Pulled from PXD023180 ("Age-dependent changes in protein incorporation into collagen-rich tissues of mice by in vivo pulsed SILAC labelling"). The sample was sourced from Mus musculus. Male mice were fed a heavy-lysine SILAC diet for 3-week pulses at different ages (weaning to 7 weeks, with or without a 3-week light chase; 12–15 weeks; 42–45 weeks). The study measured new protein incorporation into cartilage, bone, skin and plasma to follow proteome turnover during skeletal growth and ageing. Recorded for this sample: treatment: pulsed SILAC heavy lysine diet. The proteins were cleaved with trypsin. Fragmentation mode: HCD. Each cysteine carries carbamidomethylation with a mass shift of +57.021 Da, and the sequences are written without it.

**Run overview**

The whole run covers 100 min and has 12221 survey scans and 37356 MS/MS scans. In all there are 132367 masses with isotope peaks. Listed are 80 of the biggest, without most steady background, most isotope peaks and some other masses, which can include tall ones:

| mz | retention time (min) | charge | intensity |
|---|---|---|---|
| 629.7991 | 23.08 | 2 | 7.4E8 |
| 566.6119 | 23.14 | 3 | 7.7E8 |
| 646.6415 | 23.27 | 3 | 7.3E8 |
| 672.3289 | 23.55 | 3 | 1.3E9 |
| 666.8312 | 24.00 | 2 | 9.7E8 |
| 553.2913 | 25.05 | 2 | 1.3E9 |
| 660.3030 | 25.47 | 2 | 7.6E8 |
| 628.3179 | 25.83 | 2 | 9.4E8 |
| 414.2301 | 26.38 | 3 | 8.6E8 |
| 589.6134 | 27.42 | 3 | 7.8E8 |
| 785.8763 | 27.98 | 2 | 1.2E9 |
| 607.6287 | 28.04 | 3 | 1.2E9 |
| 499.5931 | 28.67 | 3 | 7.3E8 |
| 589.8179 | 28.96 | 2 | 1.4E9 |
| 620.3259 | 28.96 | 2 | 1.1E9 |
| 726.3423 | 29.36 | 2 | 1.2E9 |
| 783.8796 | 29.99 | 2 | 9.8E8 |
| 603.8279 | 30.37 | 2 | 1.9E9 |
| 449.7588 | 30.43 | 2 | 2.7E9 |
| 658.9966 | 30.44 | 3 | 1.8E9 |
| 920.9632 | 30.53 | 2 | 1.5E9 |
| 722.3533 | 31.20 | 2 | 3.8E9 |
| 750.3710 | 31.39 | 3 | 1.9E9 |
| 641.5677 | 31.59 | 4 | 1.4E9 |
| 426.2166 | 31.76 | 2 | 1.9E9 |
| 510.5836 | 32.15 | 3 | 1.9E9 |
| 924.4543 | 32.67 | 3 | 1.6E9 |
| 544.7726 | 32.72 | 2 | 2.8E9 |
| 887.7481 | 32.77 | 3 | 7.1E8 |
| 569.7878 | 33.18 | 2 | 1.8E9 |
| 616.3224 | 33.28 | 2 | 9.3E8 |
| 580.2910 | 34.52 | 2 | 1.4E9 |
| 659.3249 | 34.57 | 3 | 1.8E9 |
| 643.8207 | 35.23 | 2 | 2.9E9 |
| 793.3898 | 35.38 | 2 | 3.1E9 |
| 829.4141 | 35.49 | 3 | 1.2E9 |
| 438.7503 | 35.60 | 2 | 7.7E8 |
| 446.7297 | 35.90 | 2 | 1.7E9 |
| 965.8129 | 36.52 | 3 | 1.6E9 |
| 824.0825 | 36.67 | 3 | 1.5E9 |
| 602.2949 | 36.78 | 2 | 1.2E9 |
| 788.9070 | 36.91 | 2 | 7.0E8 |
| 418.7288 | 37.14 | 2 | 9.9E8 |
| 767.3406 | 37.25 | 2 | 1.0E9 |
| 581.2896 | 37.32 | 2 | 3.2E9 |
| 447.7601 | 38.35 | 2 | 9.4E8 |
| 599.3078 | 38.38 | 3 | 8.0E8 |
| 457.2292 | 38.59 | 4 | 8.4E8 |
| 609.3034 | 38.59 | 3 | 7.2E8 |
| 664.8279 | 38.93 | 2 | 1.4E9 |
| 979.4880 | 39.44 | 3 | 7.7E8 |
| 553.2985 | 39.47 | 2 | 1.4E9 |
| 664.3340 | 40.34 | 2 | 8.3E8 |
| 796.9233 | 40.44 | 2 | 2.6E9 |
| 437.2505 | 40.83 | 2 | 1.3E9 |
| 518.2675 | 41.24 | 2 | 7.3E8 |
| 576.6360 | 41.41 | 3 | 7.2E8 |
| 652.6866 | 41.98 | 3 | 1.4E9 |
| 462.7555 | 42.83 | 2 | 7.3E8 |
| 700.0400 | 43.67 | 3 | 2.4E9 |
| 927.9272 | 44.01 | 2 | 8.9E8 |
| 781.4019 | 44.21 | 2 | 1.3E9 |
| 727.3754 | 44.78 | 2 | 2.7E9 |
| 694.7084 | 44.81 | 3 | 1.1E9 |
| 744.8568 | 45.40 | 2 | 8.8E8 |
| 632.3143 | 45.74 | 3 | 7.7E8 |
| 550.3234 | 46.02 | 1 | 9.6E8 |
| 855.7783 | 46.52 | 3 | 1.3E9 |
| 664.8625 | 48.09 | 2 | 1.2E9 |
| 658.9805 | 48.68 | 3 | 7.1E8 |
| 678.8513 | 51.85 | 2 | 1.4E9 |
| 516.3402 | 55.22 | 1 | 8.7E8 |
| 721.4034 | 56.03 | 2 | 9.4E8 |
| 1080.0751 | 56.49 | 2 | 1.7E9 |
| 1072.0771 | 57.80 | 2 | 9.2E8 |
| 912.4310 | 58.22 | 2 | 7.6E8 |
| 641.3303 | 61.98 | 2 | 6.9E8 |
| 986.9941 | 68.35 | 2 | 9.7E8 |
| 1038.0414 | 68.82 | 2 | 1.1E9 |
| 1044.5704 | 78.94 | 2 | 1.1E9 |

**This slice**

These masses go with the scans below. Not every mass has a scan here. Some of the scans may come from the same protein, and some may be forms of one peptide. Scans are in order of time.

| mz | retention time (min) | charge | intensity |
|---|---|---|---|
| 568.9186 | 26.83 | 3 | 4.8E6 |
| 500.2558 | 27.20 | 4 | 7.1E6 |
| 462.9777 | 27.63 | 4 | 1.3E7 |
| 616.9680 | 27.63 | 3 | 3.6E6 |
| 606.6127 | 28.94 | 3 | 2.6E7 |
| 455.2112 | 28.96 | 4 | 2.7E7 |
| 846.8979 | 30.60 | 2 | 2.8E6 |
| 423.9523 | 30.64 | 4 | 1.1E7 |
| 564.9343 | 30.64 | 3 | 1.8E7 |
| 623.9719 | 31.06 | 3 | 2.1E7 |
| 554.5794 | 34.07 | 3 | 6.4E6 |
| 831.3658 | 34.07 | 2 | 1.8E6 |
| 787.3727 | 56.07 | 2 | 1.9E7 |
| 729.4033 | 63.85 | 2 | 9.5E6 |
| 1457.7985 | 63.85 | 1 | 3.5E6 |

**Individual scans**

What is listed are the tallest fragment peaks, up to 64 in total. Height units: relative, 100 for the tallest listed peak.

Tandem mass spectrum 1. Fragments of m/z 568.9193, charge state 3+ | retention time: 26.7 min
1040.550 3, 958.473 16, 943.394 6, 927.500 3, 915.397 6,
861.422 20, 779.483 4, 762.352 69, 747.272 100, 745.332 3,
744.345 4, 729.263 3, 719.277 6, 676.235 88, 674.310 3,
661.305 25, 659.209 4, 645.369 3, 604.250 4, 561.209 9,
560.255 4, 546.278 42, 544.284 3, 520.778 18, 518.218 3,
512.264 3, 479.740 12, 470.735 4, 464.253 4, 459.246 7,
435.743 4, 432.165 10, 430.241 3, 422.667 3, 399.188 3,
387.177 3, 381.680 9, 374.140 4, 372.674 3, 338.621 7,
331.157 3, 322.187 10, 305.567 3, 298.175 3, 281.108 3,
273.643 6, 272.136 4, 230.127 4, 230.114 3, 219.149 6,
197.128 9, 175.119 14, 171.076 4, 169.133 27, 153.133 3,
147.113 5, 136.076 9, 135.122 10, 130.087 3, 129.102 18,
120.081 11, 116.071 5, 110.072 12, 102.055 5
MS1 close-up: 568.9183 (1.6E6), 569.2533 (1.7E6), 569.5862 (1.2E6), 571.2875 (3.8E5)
Best candidate: RDCEDAPVTDSHFR
Match probability: 99%
Runners-up: n/a
Fragment ions: 747.272 is b6; 676.235 is b5; 762.352 is y6; 546.278 is y4; 169.133 is internal-PV-CO; 661.305 is y5; 861.422 is y7; 958.473 is y8; 175.119 is y1; 110.072 is immonium H; 479.740 is y8^2; 120.081 is immonium F; 322.187 is y2; 432.165 is b3; 197.128 is internal-PV; 561.209 is b4; 381.680 is y6^2; 459.246 is y3; 338.621 is b5^2; 273.643 is y4^2; 943.394 is b8; 915.397 is a8; 719.277 is a6; 102.055 is immonium E; 470.735 is y8-H2O^2; 374.140 is b6^2; 659.209 is b5-NH3; 744.345 is y6-H2O; 272.136 is b2; 230.127 is y3^2; 745.332 is y6-NH3; 331.157 is y5^2; 298.175 is internal-PVT; 372.674 is y6-H2O^2; 729.263 is b6-H2O; 281.108 is b4^2; 422.667 is b7^2

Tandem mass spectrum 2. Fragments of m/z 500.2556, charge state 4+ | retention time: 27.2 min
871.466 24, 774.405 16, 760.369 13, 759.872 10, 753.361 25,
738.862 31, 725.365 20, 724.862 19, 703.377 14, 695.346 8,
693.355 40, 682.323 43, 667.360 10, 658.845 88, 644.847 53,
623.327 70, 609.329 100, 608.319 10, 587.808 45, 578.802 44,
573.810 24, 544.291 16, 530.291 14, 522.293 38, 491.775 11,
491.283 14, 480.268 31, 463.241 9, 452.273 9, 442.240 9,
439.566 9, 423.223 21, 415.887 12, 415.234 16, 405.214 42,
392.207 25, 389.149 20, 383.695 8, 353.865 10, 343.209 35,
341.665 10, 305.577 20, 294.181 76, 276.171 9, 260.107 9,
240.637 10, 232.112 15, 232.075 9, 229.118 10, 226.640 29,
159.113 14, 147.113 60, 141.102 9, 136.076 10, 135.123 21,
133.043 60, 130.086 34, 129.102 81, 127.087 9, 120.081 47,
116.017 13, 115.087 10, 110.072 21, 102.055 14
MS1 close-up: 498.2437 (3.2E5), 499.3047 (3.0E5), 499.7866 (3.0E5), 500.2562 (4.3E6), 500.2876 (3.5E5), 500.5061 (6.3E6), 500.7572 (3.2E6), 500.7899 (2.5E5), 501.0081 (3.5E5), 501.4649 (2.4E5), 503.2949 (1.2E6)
Best candidate: SVRHPERPGASAACVEFK
Match probability: 99%
Runners-up: n/a
Fragment ions: 658.845 is b13^2; 129.102 is y1-H2O; 294.181 is y2; 623.327 is b12^2; 147.113 is y1; 133.043 is immonium C(cam); 120.081 is immonium F; 587.808 is b11^2; 578.802 is b11-H2O^2; 682.323 is y5; 405.214 is y3-H2O; 522.293 is y4; 343.209 is b3; 130.086 is y1-NH3; 738.862 is b14^2; 480.268 is b4; 392.207 is b11^3; 753.361 is y6; 110.072 is immonium H; 423.223 is y3; 389.149 is internal-CVE; 544.291 is b10^2; 232.112 is internal-CV-CO; 102.055 is immonium E; 159.113 is a2; 760.369 is y14^2 isotope; 415.887 is b12^3; 608.319 is internal-PERPGA; 759.872 is y14^2; 229.118 is internal-VE; 341.665 is y5^2; 240.637 is b4^2; 463.241 is b4-NH3; 276.171 is y2-H2O; 260.107 is internal-CV; 452.273 is a4; 439.566 is b13^3; 232.075 is internal-AC

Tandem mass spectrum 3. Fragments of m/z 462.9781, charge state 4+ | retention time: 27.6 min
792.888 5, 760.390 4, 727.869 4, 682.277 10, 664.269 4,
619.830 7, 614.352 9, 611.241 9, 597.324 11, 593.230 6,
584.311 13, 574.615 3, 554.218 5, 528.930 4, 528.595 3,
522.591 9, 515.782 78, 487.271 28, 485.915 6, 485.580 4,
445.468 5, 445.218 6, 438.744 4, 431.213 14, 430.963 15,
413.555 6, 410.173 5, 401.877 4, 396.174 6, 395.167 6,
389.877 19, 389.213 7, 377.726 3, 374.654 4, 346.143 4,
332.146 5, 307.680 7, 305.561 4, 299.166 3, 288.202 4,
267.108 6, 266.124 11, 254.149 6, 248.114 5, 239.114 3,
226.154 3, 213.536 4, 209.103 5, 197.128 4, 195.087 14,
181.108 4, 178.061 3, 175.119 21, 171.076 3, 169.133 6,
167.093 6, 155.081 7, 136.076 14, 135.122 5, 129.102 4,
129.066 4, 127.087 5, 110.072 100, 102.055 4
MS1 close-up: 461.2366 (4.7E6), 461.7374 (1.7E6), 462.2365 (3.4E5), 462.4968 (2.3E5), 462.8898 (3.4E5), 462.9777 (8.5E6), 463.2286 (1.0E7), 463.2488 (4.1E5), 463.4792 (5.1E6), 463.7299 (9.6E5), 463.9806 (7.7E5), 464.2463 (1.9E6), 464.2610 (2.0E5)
Best candidate: AGHESEAHGPVYPWRR
Match probability: 99%
Runners-up: n/a
Fragment ions: 110.072 is immonium H; 515.782 is y8^2; 487.271 is y7^2; 175.119 is y1; 389.877 is y9^3; 430.963 is y14^4; 136.076 is immonium Y; 195.087 is internal-GH; 431.213 is y14^4 isotope; 584.311 is y9^2; 266.124 is b3; 597.324 is y4-NH3; 682.277 is b7; 611.241 is b6; 614.352 is y4; 307.680 is y4^2; 389.213 is y5^2; 155.081 is internal-GP; 619.830 is y10^2; 254.149 is internal-GPV; 267.108 is internal-HE; 445.218 is y15^4; 169.133 is internal-PV-CO; 485.915 is y12^3 isotope; 593.230 is b6-H2O; 395.167 is b4; 167.093 is internal-GH-CO; 413.555 is y10^3; 248.114 is b3-H2O; 209.103 is internal-AH; 445.468 is y15^4 isotope; 410.173 is b8^2; 127.087 is internal-GP-CO; 181.108 is internal-AH-CO; 727.869 is y12^2; 197.128 is internal-PV; 760.390 is y5-NH3; 129.066 is b2; 438.744 is y6^2; 485.580 is y12^3; 102.055 is immonium E; 664.269 is b7-H2O; 528.930 is y13^3 isotope; 299.166 is y4-NH3^2; 528.595 is y13^3; 239.114 is internal-HE-CO

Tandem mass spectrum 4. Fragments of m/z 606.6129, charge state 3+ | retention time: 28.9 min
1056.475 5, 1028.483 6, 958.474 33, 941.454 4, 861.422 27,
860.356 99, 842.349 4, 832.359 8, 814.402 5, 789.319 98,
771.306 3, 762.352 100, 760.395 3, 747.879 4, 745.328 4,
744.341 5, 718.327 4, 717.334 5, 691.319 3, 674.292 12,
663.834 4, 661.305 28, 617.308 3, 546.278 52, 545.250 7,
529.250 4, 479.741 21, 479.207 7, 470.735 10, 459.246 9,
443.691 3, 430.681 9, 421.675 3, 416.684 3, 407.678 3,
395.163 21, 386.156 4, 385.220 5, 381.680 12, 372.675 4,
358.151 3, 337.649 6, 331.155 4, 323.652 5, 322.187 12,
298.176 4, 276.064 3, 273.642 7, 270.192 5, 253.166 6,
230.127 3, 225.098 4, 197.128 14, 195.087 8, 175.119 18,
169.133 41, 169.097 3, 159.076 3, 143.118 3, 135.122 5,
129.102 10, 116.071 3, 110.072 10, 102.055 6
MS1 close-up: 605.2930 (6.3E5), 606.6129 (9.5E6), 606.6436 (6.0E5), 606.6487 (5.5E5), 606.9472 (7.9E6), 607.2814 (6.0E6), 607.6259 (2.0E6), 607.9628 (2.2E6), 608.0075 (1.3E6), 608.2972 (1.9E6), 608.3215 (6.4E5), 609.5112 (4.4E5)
Against scan 1, this peptide measures about 113.08 Da heavier. Recurring here: that scan's y4^2, y5, y5^2, y6, y6^2, y7, y8 and y8^2. Shifted by that mass, divided by the ion's charge: scan 1's b2 to 385.220 (b3 here), b3 to 545.250 (b4 here), b4 to 674.292 (b5 here), b4^2 to 337.649 (b5^2 here), b5 to 789.319 (b6 here).
Best candidate: LRDCEDAPVTDSHFR
Match probability: 99%
Runners-up: n/a
Fragment ions: 762.352 is y6; 860.356 is b7; 789.319 is b6; 546.278 is y4; 169.133 is internal-PV-CO; 958.474 is y8; 661.305 is y5; 861.422 is y7; 395.163 is b6^2; 479.741 is y8^2; 175.119 is y1; 197.128 is internal-PV; 322.187 is y2; 674.292 is b5; 381.680 is y6^2; 110.072 is immonium H; 470.735 is y8-H2O^2; 430.681 is b7^2; 459.246 is y3; 832.359 is a7; 545.250 is b4; 479.207 is b8^2; 273.642 is y4^2; 253.166 is b2-NH3; 337.649 is b5^2; 1028.483 is a9; 102.055 is immonium E; 744.341 is y6-H2O; 270.192 is b2; 1056.475 is b9; 385.220 is b3; 298.176 is internal-PVT; 842.349 is b7-H2O; 386.156 is b6-H2O^2; 745.328 is y6-NH3; 331.155 is y5^2; 941.454 is y8-NH3; 372.675 is y6-H2O^2; 225.098 is internal-SH; 529.250 is y4-NH3; 421.675 is b7-H2O^2; 276.064 is internal-DC; 169.097 is internal-AP; 230.127 is y3^2; 771.306 is b6-H2O

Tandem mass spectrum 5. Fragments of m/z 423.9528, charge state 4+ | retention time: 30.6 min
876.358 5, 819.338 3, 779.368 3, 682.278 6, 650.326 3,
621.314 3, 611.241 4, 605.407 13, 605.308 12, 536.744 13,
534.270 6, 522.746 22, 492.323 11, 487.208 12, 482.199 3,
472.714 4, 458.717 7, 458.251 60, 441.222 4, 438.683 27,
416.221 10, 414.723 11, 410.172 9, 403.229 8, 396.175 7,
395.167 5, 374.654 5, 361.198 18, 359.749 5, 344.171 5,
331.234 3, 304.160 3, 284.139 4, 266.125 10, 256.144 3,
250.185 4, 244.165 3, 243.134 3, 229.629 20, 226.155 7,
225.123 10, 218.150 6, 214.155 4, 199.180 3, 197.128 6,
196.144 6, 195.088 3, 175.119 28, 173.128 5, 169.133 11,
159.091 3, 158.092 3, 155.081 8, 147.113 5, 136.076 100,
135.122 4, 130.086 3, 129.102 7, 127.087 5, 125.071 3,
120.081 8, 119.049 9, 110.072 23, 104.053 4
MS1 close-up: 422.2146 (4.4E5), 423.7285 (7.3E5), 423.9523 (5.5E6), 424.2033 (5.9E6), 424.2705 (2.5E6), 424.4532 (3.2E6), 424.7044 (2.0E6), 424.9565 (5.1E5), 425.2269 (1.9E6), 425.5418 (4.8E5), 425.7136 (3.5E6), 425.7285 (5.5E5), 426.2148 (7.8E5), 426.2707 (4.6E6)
Relative to scan 3, this peptide measures about 156.10 Da lighter. Recurring here: scan 3's b3, b4, b6, b7, b8^2 and y1. Moved by the same mass, divided by the ion's charge: scan 3's y4 to 458.251 (y3 here), y4^2 to 229.629 (y3^2 here).
Best candidate: AGHESEAHGPVYPWR
Match probability: 99%
Runners-up: n/a
Fragment ions: 136.076 is immonium Y; 458.251 is y3; 175.119 is y1; 438.683 is b9^2; 110.072 is immonium H; 229.629 is y3^2; 361.198 is y2; 536.744 is b11^2; 487.208 is b10^2; 169.133 is internal-PV-CO; 266.125 is b3; 410.172 is b8^2; 155.081 is internal-GP; 197.128 is internal-PV; 682.278 is b7; 127.087 is internal-GP-CO; 395.167 is b4; 344.171 is y2-NH3; 876.358 is b9; 284.139 is internal-PW; 611.241 is b6; 441.222 is y3-NH3; 819.338 is b8; 256.144 is internal-PW-CO; 158.092 is y1-NH3; 159.091 is immonium W; 482.199 is b5; 195.088 is internal-GH; 621.314 is y4

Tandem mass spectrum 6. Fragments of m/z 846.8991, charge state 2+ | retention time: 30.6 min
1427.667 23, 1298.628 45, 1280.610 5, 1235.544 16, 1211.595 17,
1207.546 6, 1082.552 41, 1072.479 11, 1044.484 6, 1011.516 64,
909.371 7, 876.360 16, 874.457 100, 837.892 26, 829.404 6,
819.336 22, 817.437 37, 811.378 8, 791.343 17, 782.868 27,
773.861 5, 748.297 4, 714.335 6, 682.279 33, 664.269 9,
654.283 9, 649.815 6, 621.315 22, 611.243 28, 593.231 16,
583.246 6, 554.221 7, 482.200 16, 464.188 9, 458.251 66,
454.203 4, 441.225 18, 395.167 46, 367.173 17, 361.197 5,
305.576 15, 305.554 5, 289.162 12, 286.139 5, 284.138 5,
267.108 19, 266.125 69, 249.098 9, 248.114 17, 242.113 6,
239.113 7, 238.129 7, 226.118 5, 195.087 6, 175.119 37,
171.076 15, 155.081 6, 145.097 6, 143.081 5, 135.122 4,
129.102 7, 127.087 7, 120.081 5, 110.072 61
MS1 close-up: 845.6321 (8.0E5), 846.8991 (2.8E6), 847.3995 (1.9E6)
The same neutral mass as scan 5, at another charge and at about the same time. Shared peaks include that scan's b6, b7, b8, b9, y1, y2, y3 and y4.
Best candidate: AGHESEAHGPVYPWR
Match probability: 99%
Runners-up: n/a
Fragment ions: 874.457 is y7; 266.125 is b3; 458.251 is y3; 1011.516 is y8; 110.072 is immonium H; 395.167 is b4; 1298.628 is y11; 1082.552 is y9; 817.437 is y6; 175.119 is y1; 682.279 is b7; 611.243 is b6; 782.868 is y13^2; 837.892 is prec-H2O^2; 1427.667 is y12; 621.315 is y4; 819.336 is b8; 267.108 is internal-HE; 441.225 is y3-NH3; 367.173 is a4; 248.114 is b3-H2O; 791.343 is a8; 1211.595 is y10; 482.200 is b5; 593.231 is b6-H2O; 876.360 is b9; 1235.544 is b12; 1072.479 is b11; 664.269 is b7-H2O; 654.283 is a7; 249.098 is internal-HE-H2O; 464.188 is b5-H2O; 811.378 is y14^2; 127.087 is internal-GP-CO; 239.113 is internal-HE-CO; 238.129 is a3; 195.087 is internal-GH; 649.815 is y11^2; 155.081 is internal-GP; 1207.546 is a12; 583.246 is a6; 1044.484 is a11; 714.335 is y12^2; 284.138 is internal-PW; 361.197 is y2; 773.861 is y13-H2O^2; 1280.610 is y11-H2O; 454.203 is a5

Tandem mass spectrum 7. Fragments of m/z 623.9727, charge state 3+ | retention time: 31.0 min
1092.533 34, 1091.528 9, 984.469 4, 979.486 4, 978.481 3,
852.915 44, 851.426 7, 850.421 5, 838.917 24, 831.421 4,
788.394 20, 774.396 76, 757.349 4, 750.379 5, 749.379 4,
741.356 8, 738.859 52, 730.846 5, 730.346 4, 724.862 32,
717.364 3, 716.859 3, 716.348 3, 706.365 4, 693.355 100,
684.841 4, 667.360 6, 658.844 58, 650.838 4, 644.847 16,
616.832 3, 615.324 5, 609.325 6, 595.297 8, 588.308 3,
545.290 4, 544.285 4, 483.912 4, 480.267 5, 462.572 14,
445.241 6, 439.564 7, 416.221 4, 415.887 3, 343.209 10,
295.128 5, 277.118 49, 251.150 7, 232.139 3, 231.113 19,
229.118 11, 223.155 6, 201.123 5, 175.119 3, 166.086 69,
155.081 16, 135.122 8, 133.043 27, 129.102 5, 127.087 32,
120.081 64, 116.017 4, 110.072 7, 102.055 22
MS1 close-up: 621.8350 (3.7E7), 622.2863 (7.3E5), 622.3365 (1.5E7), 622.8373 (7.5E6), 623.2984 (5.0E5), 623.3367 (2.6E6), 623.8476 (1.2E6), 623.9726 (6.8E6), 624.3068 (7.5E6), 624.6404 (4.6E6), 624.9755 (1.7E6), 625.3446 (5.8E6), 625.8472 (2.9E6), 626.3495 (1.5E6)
Compared with scan 2, this peptide measures about 128.10 Da lighter. Shared peaks include scan 2's b3, b4, b13^2 and b14^2. Moved by the same mass: that scan's y2 to 166.086 (y1 here), y3 to 295.128 (y2 here).
Best candidate: SVRHPERPGASAACVEF
Match probability: 99%
Runners-up: n/a
Fragment ions: 166.086 is y1; 120.081 is immonium F; 658.844 is b13^2; 738.859 is b14^2; 277.118 is y2-H2O; 852.915 is b16^2; 133.043 is immonium C(cam); 102.055 is immonium E; 788.394 is b15^2; 343.209 is b3; 110.072 is immonium H; 295.128 is y2; 730.846 is b14-NH3^2 isotope; 480.267 is b4; 730.346 is b14-NH3^2; 706.365 is b6

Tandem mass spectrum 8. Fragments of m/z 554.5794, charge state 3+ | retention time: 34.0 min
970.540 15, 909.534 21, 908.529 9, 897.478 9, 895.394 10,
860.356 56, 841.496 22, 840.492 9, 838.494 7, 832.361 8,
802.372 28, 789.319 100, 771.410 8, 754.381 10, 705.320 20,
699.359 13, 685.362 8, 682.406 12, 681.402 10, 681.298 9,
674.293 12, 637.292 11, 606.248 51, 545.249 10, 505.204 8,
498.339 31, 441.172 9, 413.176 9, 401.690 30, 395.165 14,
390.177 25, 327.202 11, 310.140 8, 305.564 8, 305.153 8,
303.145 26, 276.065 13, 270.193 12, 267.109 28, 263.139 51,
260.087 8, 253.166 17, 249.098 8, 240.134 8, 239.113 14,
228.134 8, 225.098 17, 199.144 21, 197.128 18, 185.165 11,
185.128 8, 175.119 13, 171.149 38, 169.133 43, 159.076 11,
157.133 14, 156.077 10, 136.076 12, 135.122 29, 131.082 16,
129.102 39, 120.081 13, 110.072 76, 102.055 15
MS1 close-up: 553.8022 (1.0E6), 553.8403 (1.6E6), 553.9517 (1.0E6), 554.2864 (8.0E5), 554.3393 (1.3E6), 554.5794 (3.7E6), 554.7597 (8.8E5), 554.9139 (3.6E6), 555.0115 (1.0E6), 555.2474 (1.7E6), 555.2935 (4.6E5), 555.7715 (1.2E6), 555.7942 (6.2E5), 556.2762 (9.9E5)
Against scan 4, this peptide measures about 156.10 Da lighter. Recurring here: scan 4's b2, b4, b5, b6, b6^2 and b7. Moved by the same mass: scan 4's y3 to 303.145 (y2 here), y4 to 390.177 (y3 here), y5 to 505.204 (y4 here), y6 to 606.248 (y5 here), y7 to 705.320 (y6 here).
Best candidate: LRDCEDAPVTDSHF
Match probability: 99%
Runners-up: n/a
Fragment ions: 789.319 is b6; 110.072 is immonium H; 860.356 is b7; 606.248 is y5; 169.133 is internal-PV-CO; 401.690 is y7^2; 802.372 is y7; 303.145 is y2; 390.177 is y3; 705.320 is y6; 197.128 is internal-PV; 253.166 is b2-NH3; 225.098 is internal-SH; 102.055 is immonium E; 395.165 is b6^2; 120.081 is immonium F; 276.065 is internal-DC; 674.293 is b5; 270.193 is b2; 637.292 is internal-PVTDSH; 545.249 is b4; 441.172 is internal-TDSH; 832.361 is a7; 505.204 is y4

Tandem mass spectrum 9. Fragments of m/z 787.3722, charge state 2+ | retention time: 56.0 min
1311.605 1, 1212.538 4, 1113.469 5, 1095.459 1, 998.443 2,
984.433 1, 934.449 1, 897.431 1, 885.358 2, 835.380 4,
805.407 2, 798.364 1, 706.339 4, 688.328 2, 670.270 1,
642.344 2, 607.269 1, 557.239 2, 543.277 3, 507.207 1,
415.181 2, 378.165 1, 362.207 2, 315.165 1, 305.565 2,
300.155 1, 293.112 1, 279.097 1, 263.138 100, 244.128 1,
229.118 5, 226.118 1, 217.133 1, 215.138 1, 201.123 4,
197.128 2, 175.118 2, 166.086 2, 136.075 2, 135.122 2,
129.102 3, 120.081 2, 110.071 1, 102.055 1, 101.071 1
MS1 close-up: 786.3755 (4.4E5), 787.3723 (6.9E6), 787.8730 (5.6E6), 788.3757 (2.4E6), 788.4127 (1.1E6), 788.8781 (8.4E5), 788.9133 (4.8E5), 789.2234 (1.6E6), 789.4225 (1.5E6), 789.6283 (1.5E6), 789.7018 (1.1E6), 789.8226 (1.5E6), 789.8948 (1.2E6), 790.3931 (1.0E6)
Best candidate: VEADKYEYDVVPF
Match probability: 99%
Runners-up: n/a
Fragment ions: 263.138 is y2; 1113.469 is b9; 229.118 is b2; 706.339 is b6; 835.380 is b7; 201.123 is a2; 1212.538 is b10; 543.277 is b5; 136.075 is immonium Y; 120.081 is immonium F; 688.328 is b6-H2O; 166.086 is y1; 415.181 is b4; 362.207 is y3; 998.443 is b8; 557.239 is b9^2; 197.128 is internal-VP; 1311.605 is b11; 244.128 is internal-DK; 102.055 is immonium E; 1095.459 is b9-H2O; 293.112 is internal-YE; 315.165 is internal-ADK; 300.155 is b3; 378.165 is internal-YDV; 507.207 is internal-EYDV; 279.097 is internal-YD

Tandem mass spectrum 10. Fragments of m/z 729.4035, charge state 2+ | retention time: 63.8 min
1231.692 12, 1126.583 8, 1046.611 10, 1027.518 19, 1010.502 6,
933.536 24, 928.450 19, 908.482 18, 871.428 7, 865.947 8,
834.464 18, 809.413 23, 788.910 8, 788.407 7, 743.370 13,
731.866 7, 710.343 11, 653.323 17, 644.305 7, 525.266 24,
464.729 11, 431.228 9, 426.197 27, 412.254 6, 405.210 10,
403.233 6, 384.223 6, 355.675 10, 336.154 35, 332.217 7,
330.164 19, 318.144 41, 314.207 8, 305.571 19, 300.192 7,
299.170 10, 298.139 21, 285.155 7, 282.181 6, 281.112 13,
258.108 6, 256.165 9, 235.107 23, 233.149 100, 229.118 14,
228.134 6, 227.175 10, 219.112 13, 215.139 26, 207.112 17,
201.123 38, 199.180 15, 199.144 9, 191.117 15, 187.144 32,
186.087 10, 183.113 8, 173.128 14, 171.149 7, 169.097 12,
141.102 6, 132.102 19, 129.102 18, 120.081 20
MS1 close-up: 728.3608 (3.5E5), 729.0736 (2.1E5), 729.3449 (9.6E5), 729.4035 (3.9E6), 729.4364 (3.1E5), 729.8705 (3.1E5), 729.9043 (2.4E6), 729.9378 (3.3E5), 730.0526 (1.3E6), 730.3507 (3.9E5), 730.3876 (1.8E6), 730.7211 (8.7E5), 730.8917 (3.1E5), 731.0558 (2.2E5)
Best candidate: FAPAEQVQGVVVTL
Match probability: 99%
Runners-up: n/a
Fragment ions: 233.149 is y2; 426.197 is internal-PAEQ; 215.139 is y2-H2O; 525.266 is internal-PAEQV; 298.139 is internal-PAE; 120.081 is immonium F; 928.450 is b9; 132.102 is y1; 1027.518 is b10; 653.323 is internal-PAEQVQ; 191.117 is a2; 219.112 is b2; 743.370 is b7; 256.165 is internal-GVV; 314.207 is y3-H2O; 1126.583 is b11; 300.192 is internal-VVT; 332.217 is y3; 285.155 is internal-VQG; 644.305 is b6; 871.428 is b8; 282.181 is internal-VVT-H2O; 384.223 is internal-VQGV

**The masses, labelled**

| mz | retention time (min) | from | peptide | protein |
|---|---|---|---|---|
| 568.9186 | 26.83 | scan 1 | RDCEDAPVTDSHFR | Cilp2 |
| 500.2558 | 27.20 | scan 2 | SVRHPERPGASAACVEFK | Cilp2 |
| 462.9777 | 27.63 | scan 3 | AGHESEAHGPVYPWRR | Cilp2 |
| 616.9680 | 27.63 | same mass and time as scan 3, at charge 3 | AGHESEAHGPVYPWRR | Cilp2 |
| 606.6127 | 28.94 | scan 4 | LRDCEDAPVTDSHFR | Cilp2 |
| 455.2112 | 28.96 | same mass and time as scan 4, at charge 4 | LRDCEDAPVTDSHFR | Cilp2 |
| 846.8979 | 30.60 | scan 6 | AGHESEAHGPVYPWR | Cilp2 |
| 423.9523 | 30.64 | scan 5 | AGHESEAHGPVYPWR | Cilp2 |
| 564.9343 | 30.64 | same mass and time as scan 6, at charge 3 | AGHESEAHGPVYPWR | Cilp2 |
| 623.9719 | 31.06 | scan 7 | SVRHPERPGASAACVEF | Cilp2 |
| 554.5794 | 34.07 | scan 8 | LRDCEDAPVTDSHF | Cilp2 |
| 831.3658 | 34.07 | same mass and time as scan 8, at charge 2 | LRDCEDAPVTDSHF | Cilp2 |
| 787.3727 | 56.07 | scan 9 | VEADKYEYDVVPF | Cilp2 |
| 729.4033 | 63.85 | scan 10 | FAPAEQVQGVVVTL | Cilp2 |
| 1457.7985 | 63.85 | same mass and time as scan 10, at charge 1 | FAPAEQVQGVVVTL | Cilp2 |

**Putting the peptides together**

- Scans 1, 2, 3, 4, 5, 6, 7, 8, 9 and 10: 9 peptides of Cartilage intermediate layer protein 2 (Cilp2, D3Z7H8). These scans cover residues 755-768, 874-904, 908-920 and 983-1000 of its 1162 residues.